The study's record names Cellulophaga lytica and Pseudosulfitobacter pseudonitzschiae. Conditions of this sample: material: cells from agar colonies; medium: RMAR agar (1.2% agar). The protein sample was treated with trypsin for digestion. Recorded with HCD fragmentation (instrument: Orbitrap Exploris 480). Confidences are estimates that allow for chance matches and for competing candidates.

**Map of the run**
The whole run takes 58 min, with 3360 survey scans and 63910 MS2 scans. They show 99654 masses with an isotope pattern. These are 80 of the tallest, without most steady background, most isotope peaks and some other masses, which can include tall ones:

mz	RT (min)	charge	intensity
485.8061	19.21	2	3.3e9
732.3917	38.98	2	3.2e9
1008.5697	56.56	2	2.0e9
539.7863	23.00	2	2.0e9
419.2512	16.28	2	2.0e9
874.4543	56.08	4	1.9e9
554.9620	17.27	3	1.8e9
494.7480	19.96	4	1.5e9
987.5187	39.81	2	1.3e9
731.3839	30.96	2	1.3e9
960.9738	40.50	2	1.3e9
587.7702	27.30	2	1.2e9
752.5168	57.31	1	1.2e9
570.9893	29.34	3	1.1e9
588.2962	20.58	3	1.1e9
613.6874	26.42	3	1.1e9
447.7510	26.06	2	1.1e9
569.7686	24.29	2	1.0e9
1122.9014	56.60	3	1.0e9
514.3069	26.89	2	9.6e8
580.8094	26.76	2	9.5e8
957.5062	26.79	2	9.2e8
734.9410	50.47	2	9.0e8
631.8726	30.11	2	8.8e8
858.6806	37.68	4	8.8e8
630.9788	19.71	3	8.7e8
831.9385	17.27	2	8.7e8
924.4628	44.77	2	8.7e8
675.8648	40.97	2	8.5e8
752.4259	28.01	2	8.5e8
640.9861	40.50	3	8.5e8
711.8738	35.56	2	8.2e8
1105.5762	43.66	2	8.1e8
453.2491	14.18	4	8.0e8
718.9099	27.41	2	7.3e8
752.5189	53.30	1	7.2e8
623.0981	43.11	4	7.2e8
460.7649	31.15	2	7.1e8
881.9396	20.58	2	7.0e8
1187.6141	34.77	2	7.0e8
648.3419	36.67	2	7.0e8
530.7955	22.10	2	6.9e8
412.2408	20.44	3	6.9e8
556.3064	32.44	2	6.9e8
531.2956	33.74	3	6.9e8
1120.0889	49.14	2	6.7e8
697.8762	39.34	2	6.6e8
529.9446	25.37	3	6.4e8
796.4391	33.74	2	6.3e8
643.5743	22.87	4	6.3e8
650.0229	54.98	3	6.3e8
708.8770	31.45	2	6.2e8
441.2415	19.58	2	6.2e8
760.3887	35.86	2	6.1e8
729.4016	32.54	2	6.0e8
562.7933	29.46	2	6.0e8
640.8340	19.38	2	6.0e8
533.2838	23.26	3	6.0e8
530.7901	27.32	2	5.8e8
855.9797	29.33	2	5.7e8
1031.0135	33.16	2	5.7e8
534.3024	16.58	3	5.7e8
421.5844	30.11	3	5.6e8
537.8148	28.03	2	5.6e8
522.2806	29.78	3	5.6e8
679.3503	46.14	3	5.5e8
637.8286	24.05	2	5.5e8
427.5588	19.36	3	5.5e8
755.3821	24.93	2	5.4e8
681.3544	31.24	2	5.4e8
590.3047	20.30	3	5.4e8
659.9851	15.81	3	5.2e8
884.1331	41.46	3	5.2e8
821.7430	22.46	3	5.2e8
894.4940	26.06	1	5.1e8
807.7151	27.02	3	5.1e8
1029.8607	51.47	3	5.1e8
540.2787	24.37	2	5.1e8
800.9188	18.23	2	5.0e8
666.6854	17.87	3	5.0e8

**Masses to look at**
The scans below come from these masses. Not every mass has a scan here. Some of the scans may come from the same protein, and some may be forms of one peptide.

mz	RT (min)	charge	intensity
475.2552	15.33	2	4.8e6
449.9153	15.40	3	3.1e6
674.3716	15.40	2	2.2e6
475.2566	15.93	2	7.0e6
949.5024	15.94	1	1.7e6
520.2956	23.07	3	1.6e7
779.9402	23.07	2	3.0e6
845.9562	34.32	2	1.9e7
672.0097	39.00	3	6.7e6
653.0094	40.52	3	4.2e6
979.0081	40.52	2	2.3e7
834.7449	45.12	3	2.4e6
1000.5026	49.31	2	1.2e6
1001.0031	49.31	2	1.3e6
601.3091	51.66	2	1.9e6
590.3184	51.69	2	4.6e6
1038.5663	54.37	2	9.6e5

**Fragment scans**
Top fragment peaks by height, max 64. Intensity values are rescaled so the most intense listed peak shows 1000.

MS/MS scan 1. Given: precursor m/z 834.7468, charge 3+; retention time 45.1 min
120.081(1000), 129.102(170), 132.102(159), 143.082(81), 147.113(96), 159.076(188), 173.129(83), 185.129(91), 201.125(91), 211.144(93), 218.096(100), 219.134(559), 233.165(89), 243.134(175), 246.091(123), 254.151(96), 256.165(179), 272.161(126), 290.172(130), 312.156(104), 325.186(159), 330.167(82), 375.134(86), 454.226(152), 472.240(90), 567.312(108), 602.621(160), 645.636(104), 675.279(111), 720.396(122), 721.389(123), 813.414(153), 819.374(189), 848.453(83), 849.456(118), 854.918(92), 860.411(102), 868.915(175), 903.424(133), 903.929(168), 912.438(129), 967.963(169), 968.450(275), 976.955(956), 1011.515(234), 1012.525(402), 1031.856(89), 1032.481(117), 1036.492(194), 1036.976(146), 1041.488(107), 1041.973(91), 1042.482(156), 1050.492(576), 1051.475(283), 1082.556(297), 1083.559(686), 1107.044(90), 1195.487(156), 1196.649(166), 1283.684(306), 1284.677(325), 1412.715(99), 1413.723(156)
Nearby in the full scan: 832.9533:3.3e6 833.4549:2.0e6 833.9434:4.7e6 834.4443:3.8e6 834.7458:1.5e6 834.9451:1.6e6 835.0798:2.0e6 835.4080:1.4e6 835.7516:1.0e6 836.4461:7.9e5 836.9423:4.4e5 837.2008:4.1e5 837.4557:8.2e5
What each peak is: 120.081 is immonium F, 132.102 is y1, 159.076 is int(AS), 185.129 is int(IA), 201.125 is y2-H2O, 218.096 is a2, 219.134 is y2, 246.091 is b2, 272.161 is y3-H2O, 290.172 is y3, 375.134 is b3, 675.279 is b6, 819.374 is b14^2, 860.411 is b15-NH3^2, 868.915 is b15^2, 903.424 is b16-H2O^2, 903.929 is b16-NH3^2, 912.438 is b16^2, 967.963 is b17-H2O^2, 968.450 is b17-NH3^2, 976.955 is b17^2, 1041.488 is b18-H2O^2, 1041.973 is b18-NH3^2, 1042.482 is b18-NH3^2 iso1, 1050.492 is b18^2, 1107.044 is b19^2
Top hit: NMEKGDQQTYKLSNVSEFIASL
Reliability: 0.99

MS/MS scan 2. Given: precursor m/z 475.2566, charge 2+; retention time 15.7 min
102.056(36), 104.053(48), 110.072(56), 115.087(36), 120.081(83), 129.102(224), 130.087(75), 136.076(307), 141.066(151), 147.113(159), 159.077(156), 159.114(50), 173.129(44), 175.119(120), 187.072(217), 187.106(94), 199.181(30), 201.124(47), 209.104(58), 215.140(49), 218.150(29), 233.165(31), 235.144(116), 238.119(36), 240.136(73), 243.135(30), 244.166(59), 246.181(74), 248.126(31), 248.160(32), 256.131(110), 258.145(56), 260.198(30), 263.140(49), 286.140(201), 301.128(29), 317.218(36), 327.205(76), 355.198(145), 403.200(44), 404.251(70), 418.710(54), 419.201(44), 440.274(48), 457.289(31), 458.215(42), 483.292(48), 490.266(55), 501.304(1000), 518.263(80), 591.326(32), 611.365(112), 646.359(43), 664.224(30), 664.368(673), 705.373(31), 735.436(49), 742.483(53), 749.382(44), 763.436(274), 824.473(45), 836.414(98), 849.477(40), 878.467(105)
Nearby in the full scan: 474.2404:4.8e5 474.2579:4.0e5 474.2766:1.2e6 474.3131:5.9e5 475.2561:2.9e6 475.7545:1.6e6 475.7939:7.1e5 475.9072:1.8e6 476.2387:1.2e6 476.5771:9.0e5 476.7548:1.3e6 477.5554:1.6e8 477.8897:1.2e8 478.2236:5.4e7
What each peak is: 129.102 is y1-H2O, 130.087 is y1-NH3, 136.076 is immonium Y, 147.113 is y1, 159.077 is a2, 187.072 is b2, 235.144 is int(VY-CO), 238.119 is int(PSA-H2O), 246.181 is y2, 256.131 is int(PSA), 258.145 is a3, 263.140 is int(VY), 286.140 is b3, 317.218 is y3, 355.198 is int(PSAV), 404.251 is y4, 483.292 is y5-H2O, 501.304 is y5, 646.359 is y6-H2O, 664.368 is y6, 763.436 is y7, 878.467 is y8
Top hit: ADVYPSAVK
Reliability: 0.99

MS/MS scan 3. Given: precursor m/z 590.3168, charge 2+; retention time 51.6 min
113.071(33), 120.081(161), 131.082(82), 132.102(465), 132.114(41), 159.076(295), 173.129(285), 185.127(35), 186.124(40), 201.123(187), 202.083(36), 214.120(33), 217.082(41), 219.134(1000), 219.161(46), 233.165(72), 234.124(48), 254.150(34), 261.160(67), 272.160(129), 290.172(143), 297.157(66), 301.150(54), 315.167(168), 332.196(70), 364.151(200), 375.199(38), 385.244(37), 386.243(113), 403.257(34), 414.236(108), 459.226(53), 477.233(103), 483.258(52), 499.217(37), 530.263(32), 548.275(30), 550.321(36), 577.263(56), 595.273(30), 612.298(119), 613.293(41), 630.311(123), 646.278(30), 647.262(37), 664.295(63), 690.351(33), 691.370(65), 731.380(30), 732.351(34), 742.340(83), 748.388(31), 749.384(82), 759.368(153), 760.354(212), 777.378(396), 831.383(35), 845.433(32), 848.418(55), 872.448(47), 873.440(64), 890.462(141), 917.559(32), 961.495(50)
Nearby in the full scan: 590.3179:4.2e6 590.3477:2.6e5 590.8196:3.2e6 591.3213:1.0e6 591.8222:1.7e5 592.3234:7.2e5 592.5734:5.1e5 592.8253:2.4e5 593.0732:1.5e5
Against scan 1, this peptide measures about 1322.60 Da lighter. The peaks in common include that scan's y1, y2 and y3.
What each peak is: 120.081 is immonium F, 131.082 is int(AS-CO), 132.102 is y1, 159.076 is int(AS), 173.129 is a2, 185.127 is int(IA), 186.124 is int(NV-CO), 201.123 is b2, 202.083 is int(SN), 214.120 is int(NV), 217.082 is int(SE), 219.134 is y2, 233.165 is int(FI-CO), 261.160 is int(FI), 272.160 is y3-H2O, 290.172 is y3, 297.157 is b3-H2O, 301.150 is int(SNV), 315.167 is b3, 332.196 is int(FIA), 364.151 is int(SEF), 385.244 is y4-H2O, 386.243 is a4, 403.257 is y4, 414.236 is b4, 477.233 is int(SEFI), 483.258 is b5-H2O, 550.321 is y5, 612.298 is b6-H2O, 630.311 is b6, 748.388 is y7-H2O, 749.384 is a7, 759.368 is b7-H2O, 760.354 is b7-NH3, 777.378 is b7, 872.448 is b8-H2O, 873.440 is b8-NH3, 890.462 is b8, 961.495 is b9
Top hit: LSNVSEFIASL
Reliability: 0.99

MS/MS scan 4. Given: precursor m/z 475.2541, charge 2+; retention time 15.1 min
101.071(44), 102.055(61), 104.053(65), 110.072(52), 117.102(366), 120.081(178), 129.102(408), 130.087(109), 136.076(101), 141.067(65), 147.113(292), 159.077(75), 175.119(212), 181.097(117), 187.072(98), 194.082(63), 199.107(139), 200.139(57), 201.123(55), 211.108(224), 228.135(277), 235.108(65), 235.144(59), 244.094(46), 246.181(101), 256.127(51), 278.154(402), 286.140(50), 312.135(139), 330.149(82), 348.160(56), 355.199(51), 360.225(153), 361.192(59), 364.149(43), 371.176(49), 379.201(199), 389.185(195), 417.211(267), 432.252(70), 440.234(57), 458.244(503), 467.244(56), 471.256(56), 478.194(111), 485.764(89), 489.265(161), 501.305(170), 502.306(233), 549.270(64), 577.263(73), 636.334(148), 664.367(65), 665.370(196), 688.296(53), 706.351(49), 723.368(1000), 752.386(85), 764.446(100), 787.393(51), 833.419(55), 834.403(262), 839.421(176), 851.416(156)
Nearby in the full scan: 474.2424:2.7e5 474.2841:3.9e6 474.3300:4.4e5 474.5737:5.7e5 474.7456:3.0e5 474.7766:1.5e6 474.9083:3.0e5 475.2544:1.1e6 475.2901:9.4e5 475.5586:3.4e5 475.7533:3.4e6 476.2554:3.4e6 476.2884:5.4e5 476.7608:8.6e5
The same precursor as scan 2. Recurring here: that scan's b2, b3, y1, y2, y5 and y6.
What each peak is: 129.102 is y1-H2O, 130.087 is y1-NH3, 136.076 is immonium Y, 147.113 is y1, 159.077 is a2, 187.072 is b2, 246.181 is y2, 286.140 is b3, 501.305 is y5, 664.367 is y6
Top hit: ADVYPSAVK
Reliability: 0.90
Probably co-isolated: VQSFENVK (2+), giving 228.135 is b2, 360.225 is y3, 489.265 is y4, 636.334 is y5, 723.368 is y6

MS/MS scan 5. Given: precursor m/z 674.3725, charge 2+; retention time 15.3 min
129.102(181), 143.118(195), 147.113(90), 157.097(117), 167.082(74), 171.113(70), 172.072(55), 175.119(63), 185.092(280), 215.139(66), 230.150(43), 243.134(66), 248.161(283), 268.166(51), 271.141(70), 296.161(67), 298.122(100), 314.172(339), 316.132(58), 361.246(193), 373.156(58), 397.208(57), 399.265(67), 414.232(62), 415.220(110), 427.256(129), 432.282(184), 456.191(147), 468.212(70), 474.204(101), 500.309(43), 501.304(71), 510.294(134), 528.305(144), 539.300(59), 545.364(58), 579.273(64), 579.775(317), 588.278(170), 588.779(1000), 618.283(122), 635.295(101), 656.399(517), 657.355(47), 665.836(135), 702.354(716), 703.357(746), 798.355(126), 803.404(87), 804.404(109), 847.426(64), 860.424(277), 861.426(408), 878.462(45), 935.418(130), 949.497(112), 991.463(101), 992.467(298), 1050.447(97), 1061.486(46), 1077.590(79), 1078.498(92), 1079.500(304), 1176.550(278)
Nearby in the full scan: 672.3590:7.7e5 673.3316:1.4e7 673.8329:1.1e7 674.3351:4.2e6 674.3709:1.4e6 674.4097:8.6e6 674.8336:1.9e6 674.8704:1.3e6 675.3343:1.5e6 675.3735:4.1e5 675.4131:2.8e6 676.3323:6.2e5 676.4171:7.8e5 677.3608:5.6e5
Relative to scan 2, this peptide measures about 398.23 Da heavier. Shared peaks include scan 2's y1, y5 and y8.
What each peak is: 129.102 is y1-H2O, 147.113 is y1, 172.072 is b2, 271.141 is b3, 415.220 is b8-H2O^2, 501.304 is y5, 539.300 is y10^2, 847.426 is b8, 861.426 is y8-NH3, 878.462 is y8, 949.497 is y9, 1077.590 is y10
Top hit: NGVKADVYPSAVK
Reliability: 0.90
Probably co-isolated: AVPSMGTPTTGGNR (2+), giving 171.113 is b2, 175.119 is y1, 268.166 is b3, 702.354 is y7, 803.404 is y8, 860.424 is y9, 991.463 is y10, 1078.498 is y11

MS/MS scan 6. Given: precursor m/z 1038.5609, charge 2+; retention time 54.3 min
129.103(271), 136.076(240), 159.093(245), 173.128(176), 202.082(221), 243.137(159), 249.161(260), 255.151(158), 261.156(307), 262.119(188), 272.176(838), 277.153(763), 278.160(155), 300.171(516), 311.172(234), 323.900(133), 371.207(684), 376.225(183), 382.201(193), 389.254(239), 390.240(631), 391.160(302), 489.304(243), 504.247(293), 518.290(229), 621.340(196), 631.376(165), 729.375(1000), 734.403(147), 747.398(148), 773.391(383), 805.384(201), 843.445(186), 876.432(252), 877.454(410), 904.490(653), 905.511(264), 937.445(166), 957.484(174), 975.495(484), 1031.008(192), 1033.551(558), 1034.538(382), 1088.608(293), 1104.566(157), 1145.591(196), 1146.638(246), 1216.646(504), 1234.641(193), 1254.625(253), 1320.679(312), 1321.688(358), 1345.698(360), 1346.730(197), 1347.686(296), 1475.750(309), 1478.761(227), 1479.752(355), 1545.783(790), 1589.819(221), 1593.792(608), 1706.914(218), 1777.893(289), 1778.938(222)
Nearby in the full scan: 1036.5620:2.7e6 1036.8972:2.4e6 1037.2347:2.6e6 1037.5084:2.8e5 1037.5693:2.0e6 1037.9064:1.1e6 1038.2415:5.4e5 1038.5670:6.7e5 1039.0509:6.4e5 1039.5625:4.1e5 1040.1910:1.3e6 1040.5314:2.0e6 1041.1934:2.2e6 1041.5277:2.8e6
What each peak is: 129.103 is y1-H2O, 136.076 is immonium Y, 249.161 is a2, 261.156 is y2, 277.153 is b2, 390.240 is b3, 489.304 is b4, 729.375 is y6, 876.432 is y7, 1216.646 is y10, 1345.698 is y11
Top hit: IYLVLEELNLFPEEINK
Reliability: 0.90

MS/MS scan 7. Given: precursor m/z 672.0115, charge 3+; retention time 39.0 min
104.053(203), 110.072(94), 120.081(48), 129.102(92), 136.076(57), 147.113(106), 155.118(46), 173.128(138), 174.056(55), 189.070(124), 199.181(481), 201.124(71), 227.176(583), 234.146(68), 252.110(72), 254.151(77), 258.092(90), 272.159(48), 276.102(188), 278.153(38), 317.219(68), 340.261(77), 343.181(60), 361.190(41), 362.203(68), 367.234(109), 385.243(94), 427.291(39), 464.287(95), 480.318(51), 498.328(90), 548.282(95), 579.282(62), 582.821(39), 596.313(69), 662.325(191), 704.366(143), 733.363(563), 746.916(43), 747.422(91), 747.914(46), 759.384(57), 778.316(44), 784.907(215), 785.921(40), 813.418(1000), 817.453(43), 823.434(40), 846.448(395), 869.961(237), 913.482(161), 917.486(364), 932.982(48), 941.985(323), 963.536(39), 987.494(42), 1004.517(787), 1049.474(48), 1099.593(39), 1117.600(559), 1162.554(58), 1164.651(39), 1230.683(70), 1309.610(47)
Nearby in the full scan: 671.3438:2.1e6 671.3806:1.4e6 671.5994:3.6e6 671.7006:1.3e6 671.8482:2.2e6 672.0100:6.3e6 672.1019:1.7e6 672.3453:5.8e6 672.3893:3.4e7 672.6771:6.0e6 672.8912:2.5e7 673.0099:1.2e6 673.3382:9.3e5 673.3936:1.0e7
What each peak is: 104.053 is immonium M, 120.081 is immonium F, 129.102 is y1-H2O, 136.076 is immonium Y, 147.113 is y1, 189.070 is b2, 254.151 is int(LTG-H2O), 258.092 is b3-H2O, 272.159 is int(LTG), 276.102 is b3, 317.219 is y3, 385.243 is int(LTGI), 464.287 is y4, 784.907 is y15^2, 813.418 is y16^2, 869.961 is y17^2, 913.482 is y18^2, 932.982 is y19-H2O^2, 941.985 is y19^2
Top hit: MGSIGGGGRYDDLTGIFGLK
Reliability: 0.90
Probably co-isolated: LLLSAIANWQSK (2+), giving 227.176 is b2, 234.146 is y2, 340.261 is b3, 362.203 is y3, 427.291 is b4, 498.328 is b5, 548.282 is y4, 662.325 is y5, 733.363 is y6, 846.448 is y7, 917.486 is y8, 1004.517 is y9, 1117.600 is y10, 1230.683 is y11

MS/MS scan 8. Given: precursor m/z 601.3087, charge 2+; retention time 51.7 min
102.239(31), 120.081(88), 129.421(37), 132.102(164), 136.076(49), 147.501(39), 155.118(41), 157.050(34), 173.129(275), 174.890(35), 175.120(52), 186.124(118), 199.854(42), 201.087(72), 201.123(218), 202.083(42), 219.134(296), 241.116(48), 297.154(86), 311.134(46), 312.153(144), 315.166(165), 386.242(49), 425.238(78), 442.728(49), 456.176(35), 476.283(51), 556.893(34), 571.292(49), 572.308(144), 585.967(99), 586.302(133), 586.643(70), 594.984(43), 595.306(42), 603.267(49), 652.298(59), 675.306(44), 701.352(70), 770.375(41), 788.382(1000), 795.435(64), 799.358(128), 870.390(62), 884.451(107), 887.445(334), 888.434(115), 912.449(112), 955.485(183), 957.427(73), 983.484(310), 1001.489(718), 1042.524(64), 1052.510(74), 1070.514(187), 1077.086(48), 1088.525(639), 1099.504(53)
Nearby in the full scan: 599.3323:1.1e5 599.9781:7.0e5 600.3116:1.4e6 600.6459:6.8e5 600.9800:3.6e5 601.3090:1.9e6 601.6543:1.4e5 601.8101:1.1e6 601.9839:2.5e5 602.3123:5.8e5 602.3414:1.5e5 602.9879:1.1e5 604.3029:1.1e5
Compared with scan 3, this peptide measures about 21.98 Da heavier. Shared peaks include that scan's b2, b3, y1 and y2. Moved by the same mass: scan 3's b6 to 652.298, b7 to 799.358, b8 to 912.449, b9 to 983.484.
What each peak is: 120.081 is immonium F, 132.102 is y1, 173.129 is a2, 201.123 is b2, 202.083 is int(SN), 219.134 is y2, 297.154 is b3-H2O, 315.166 is b3, 652.298 is b6, 701.352 is y6, 770.375 is y7-H2O, 788.382 is y7, 799.358 is b7, 884.451 is a8, 887.445 is y8, 912.449 is b8, 955.485 is a9, 983.484 is b9, 1001.489 is y9, 1042.524 is a10, 1052.510 is b10-H2O, 1070.514 is b10, 1088.525 is y10
Top hit: LSNVSEFIASL, carrying a sodium ion in place of a proton (+21.982 Da) at an undetermined site
Reliability: 0.90

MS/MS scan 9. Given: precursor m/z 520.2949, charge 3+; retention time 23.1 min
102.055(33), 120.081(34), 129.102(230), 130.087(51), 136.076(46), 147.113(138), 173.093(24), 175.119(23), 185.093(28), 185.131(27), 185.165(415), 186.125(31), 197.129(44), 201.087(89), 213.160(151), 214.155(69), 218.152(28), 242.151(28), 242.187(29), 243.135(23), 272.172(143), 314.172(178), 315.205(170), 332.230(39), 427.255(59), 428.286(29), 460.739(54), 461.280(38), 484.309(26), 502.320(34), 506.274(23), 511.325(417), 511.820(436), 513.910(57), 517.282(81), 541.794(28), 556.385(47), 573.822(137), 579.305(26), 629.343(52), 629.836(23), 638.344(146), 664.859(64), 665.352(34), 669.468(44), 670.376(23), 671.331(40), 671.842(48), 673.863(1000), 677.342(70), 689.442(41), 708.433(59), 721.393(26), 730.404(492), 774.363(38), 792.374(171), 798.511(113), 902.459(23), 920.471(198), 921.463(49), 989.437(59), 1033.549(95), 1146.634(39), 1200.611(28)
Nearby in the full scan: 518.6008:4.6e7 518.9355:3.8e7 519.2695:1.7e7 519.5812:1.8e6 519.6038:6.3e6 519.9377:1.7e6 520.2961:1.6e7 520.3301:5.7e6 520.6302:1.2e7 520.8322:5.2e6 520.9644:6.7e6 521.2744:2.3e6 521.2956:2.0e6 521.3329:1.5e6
What each peak is: 102.055 is immonium E, 129.102 is y1-H2O, 130.087 is y1-NH3, 147.113 is y1, 173.093 is int(AE-CO), 185.131 is int(LA), 185.165 is a2, 186.125 is int(GK), 201.087 is int(AE), 213.160 is b2, 242.187 is int(LK), 243.135 is int(EL), 314.172 is int(LAE), 315.205 is y3-NH3, 332.230 is y3, 427.255 is int(LAEL), 460.739 is y8^2, 517.282 is y9^2, 573.822 is y10^2, 629.343 is y11-H2O^2, 629.836 is y11-NH3^2, 638.344 is y11^2, 664.859 is y12-H2O^2, 665.352 is y12-NH3^2, 673.863 is y12^2, 677.342 is y6, 721.393 is y13-H2O^2, 730.404 is y13^2, 774.363 is y7-H2O, 792.374 is y7, 902.459 is y8-H2O, 920.471 is y8, 1033.549 is y9, 1146.634 is y10
Top hit: VLAELLKDSEEGKK
Reliability: 0.99
Probably co-isolated: QLEIKIPAK (2+), giving 218.152 is y2, 242.151 is b2, 428.286 is y4, 556.385 is y5, 669.468 is y6, 798.511 is y7

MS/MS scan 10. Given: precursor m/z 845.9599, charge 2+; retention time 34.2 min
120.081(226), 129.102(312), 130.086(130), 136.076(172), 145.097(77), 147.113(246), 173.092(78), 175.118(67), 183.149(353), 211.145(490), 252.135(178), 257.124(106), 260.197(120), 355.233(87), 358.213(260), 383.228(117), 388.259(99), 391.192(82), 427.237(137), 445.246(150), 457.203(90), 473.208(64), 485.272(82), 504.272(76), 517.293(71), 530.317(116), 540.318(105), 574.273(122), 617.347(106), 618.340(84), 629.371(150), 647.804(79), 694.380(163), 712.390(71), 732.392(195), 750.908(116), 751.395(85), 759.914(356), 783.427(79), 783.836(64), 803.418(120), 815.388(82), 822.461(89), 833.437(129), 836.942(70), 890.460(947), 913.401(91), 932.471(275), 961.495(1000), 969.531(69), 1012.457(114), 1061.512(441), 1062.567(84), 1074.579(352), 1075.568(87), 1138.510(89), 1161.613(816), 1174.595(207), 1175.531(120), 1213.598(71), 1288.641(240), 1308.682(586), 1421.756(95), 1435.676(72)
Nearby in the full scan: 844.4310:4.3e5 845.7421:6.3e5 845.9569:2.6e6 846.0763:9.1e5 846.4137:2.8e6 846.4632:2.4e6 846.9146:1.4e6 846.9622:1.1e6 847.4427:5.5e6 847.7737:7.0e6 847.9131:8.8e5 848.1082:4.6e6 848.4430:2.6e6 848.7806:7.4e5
What each peak is: 120.081 is immonium F, 129.102 is y1-H2O, 130.086 is y1-NH3, 145.097 is a2, 147.113 is y1, 173.092 is b2, 183.149 is int(PL-CO), 211.145 is int(PL), 252.135 is b3-H2O, 260.197 is y2, 355.233 is a4, 358.213 is int(PLF), 383.228 is b4, 388.259 is y3, 445.246 is int(PLFS), 517.293 is y4, 618.340 is y5, 629.371 is int(PLFSLA), 732.392 is y6, 750.908 is y14-H2O^2, 751.395 is y14-NH3^2, 759.914 is y14^2, 833.437 is y7, 836.942 is p-H2O^2, 890.460 is y8, 961.495 is y9, 1074.579 is y10, 1161.613 is y11, 1308.682 is y12, 1421.756 is y13
Top hit: ATPLFSLAGTNTEQLK
Reliability: 0.99
Probably co-isolated: AANFNLEEADIITDR (2+), giving 175.118 is y1, 257.124 is b3, 391.192 is y3, 932.471 is y8, 1061.512 is y9, 1174.595 is y10, 1288.641 is y11

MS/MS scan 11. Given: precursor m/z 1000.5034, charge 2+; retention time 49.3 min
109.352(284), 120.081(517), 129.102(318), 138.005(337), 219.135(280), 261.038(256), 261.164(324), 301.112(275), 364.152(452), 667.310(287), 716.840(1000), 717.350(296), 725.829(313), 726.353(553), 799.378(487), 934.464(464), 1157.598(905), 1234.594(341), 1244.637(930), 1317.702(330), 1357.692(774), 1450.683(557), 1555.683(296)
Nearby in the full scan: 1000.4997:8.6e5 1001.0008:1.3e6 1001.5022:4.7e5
Compared with scan 3, the neutral mass is about 820.37 Da heavier. Shared peaks include scan 3's y2. Moved by the same mass: that scan's b4 to 1234.594 (b11 here), b6 to 1450.683 (b13 here).
What each peak is: 120.081 is immonium F, 219.135 is y2, 301.112 is b3, 364.152 is int(SEF), 716.840 is b13-H2O^2, 799.378 is b14^2, 934.464 is b8, 1234.594 is b11, 1450.683 is b13
Top hit: GDQQTYKLSNVSEFIASL
Reliability: 0.90

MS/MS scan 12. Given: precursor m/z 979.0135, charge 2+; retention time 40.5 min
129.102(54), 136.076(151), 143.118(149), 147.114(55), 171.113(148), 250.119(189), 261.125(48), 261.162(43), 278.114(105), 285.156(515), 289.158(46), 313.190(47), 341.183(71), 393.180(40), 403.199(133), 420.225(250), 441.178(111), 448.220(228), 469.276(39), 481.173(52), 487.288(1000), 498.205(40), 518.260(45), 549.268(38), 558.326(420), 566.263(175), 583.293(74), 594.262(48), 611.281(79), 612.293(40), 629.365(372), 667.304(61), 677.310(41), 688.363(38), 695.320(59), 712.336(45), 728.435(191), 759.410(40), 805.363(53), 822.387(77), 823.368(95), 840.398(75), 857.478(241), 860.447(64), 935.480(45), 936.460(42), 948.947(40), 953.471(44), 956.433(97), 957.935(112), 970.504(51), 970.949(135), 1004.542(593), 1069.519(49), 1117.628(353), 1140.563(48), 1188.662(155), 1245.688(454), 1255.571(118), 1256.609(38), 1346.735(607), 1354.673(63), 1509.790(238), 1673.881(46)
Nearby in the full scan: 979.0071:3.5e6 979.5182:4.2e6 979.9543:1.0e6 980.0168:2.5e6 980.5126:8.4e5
What each peak is: 129.102 is y1-H2O, 136.076 is immonium Y, 143.118 is a2, 147.114 is y1, 171.113 is b2, 250.119 is int(NY-CO), 261.162 is int(IF), 278.114 is int(NY), 285.156 is b3, 341.183 is int(PSGV), 393.180 is int(YTGA), 420.225 is a4, 441.178 is int(NYY), 448.220 is b4, 469.276 is y5-H2O, 487.288 is y5, 558.326 is y6, 583.293 is a5, 594.262 is b5-NH3, 611.281 is b5, 629.365 is y7, 712.336 is b6, 728.435 is y8, 822.387 is b8-H2O, 823.368 is b8-NH3, 840.398 is b8, 857.478 is y9, 936.460 is b9-NH3, 953.471 is b9, 970.504 is p-NH3^2, 1004.542 is y10, 1117.628 is y11, 1188.662 is y12, 1245.688 is y13, 1346.735 is y14, 1509.790 is y15
Top hit: GLNYYTGAIFEVAAPSGVK
Reliability: 0.99

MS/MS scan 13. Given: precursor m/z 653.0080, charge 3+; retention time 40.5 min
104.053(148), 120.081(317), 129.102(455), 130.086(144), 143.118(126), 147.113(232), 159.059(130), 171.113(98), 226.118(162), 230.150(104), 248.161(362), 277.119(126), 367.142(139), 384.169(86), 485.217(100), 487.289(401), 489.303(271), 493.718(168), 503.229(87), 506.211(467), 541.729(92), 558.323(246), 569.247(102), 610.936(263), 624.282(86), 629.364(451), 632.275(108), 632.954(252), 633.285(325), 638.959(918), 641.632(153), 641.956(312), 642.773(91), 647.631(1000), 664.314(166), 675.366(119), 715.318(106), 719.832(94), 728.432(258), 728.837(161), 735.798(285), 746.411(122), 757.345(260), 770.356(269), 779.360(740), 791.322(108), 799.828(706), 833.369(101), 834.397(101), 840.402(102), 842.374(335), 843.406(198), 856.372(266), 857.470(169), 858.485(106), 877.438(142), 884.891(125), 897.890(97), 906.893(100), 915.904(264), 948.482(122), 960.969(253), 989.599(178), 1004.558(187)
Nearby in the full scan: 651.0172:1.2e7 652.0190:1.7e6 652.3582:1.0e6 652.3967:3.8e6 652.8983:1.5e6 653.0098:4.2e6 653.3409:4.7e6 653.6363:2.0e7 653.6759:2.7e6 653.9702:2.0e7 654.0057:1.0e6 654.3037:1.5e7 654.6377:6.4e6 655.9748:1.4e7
Same neutral mass as scan 12, in a different charge state and at about the same time. Recurring here: scan 12's b8, y1, y5, y6, y7, y8, y9 and y10.
What each peak is: 120.081 is immonium F, 129.102 is y1-H2O, 130.086 is y1-NH3, 143.118 is a2, 147.113 is y1, 171.113 is b2, 487.289 is y5, 558.323 is y6, 629.364 is y7, 728.432 is y8, 840.402 is b8, 857.470 is y9, 1004.558 is y10
Top hit: GLNYYTGAIFEVAAPSGVK
Reliability: 0.99

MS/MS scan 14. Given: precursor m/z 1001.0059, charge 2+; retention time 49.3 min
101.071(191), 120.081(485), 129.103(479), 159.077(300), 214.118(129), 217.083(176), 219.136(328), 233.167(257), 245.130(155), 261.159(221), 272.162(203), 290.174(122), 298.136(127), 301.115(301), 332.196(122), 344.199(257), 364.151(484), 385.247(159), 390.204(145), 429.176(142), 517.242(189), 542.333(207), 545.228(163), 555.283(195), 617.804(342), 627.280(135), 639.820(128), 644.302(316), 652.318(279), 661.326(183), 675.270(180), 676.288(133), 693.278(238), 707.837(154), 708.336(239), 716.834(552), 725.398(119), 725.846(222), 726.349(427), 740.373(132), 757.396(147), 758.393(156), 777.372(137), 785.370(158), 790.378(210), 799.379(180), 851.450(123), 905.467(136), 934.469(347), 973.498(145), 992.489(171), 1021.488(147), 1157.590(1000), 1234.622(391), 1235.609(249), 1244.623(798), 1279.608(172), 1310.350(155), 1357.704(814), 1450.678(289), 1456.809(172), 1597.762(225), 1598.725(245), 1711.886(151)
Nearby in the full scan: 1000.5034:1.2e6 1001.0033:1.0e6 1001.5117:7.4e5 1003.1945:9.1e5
What each peak is: 101.071 is immonium Q, 120.081 is immonium F, 219.136 is y2, 272.162 is y3-H2O, 290.174 is y3, 301.115 is b3, 332.196 is int(FIA), 364.151 is int(SEF), 385.247 is y4-H2O, 390.204 is int(EFI), 429.176 is b4, 617.804 is b11^2, 652.318 is b12-H2O^2, 661.326 is b12^2, 675.270 is b6-H2O, 693.278 is b6, 716.834 is b13-H2O^2, 725.846 is b13^2, 726.349 is b13^2 iso1, 790.378 is b14-H2O^2, 799.379 is b14^2, 905.467 is y16-H2O^2, 934.469 is b8, 1021.488 is b9, 1234.622 is b11, 1450.678 is b13, 1597.762 is b14
Top hit: GDQQTYKLSNVSEFIASL as its M+1 isotope
Reliability: 0.99

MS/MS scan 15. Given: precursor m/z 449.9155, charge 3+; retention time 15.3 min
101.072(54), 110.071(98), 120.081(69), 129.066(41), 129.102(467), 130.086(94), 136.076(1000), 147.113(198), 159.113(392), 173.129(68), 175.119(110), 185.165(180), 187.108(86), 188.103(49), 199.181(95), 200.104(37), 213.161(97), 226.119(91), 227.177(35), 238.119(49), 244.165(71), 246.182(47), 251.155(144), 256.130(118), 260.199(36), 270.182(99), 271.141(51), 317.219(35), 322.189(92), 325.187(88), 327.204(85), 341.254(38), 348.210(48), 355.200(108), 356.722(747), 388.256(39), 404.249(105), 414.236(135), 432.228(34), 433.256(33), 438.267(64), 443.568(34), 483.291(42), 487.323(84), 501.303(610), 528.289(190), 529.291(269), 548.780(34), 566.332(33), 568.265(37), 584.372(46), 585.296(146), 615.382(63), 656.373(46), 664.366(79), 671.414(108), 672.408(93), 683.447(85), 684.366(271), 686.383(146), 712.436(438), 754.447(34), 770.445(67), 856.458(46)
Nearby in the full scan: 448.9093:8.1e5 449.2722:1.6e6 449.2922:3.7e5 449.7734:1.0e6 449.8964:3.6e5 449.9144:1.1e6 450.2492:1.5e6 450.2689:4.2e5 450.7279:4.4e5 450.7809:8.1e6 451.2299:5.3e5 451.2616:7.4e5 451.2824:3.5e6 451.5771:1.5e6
The same neutral mass as scan 5, in a different charge state and at about the same time. Shared peaks include scan 5's b3, y1 and y5.
What each peak is: 129.102 is y1-H2O, 130.086 is y1-NH3, 136.076 is immonium Y, 147.113 is y1, 159.113 is y3^2, 238.119 is int(PSA-H2O), 246.182 is y2, 251.155 is y5^2, 256.130 is int(PSA), 271.141 is b3, 317.219 is y3, 355.200 is int(PSAV), 404.249 is y4, 414.236 is int(VKAD), 483.291 is y5-H2O, 501.303 is y5, 585.296 is b6, 656.373 is a7, 664.366 is y6, 684.366 is b7
Top hit: NGVKADVYPSAVK
Reliability: 0.99

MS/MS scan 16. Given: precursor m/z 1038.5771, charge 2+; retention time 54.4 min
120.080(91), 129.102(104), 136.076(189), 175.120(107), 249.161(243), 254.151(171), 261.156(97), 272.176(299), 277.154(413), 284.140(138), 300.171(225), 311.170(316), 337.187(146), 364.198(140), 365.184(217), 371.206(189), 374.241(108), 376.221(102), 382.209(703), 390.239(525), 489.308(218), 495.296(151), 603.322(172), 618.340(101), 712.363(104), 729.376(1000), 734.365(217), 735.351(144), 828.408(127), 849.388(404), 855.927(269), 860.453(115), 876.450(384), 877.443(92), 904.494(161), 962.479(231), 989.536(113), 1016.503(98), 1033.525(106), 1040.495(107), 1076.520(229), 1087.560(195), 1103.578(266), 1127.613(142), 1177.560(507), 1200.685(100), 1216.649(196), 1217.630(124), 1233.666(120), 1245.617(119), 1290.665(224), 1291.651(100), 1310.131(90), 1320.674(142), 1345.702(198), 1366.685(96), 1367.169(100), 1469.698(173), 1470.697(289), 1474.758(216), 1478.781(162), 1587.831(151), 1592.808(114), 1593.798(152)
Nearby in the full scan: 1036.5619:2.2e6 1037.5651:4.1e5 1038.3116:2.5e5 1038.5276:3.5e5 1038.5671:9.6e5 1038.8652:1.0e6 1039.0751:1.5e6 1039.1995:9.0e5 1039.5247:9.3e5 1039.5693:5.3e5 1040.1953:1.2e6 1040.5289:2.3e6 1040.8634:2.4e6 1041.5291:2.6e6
Same precursor as scan 6 and at about the same time. The peaks in common include scan 6's b2, b3, b4, y2, y6, y7, y10 and y11.
What each peak is: 120.080 is immonium F, 129.102 is y1-H2O, 136.076 is immonium Y, 249.161 is a2, 261.156 is y2, 277.154 is b2, 374.241 is y3, 376.221 is int(YLV), 390.239 is b3, 489.308 is b4, 712.363 is y6-NH3, 729.376 is y6, 876.450 is y7, 989.536 is y8, 1103.578 is y9, 1200.685 is b10, 1216.649 is y10, 1345.702 is y11, 1474.758 is y12, 1587.831 is y13
Top hit: IYLVLEELNLFPEEINK
Reliability: 0.90

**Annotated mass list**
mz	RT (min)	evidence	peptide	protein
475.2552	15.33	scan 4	ADVYPSAVK	hisS
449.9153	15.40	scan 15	NGVKADVYPSAVK	hisS
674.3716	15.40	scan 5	NGVKADVYPSAVK	hisS
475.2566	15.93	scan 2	ADVYPSAVK	hisS
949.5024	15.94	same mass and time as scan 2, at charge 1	ADVYPSAVK	hisS
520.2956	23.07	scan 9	VLAELLKDSEEGKK	hisS
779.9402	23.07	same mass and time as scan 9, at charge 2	VLAELLKDSEEGKK	hisS
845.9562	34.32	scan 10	ATPLFSLAGTNTEQLK	hisS
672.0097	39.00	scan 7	MGSIGGGGRYDDLTGIFGLK	hisS
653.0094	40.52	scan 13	GLNYYTGAIFEVAAPSGVK	hisS
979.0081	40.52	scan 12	GLNYYTGAIFEVAAPSGVK	hisS
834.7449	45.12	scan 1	NMEKGDQQTYKLSNVSEFIASL	hisS
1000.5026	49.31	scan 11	GDQQTYKLSNVSEFIASL	hisS
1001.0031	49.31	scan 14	GDQQTYKLSNVSEFIASL as its M+1 isotope	hisS
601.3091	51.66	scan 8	LSNVSEFIASL with a sodium ion in place of a proton (+21.982 Da); the site is not settled	hisS
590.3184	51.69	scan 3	LSNVSEFIASL	hisS
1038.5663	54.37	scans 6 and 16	IYLVLEELNLFPEEINK	hisS

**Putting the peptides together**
- Scans 1, 2, 3, 4, 5, 6, 7, 8, 9, 10, 11, 12, 13, 14, 15 and 16: 10 peptides of Histidine--tRNA ligase (hisS, F0RHN2). These scans cover residues 237-266, 297-335, 349-365, 392-404 and 437-458 of its 458 residues.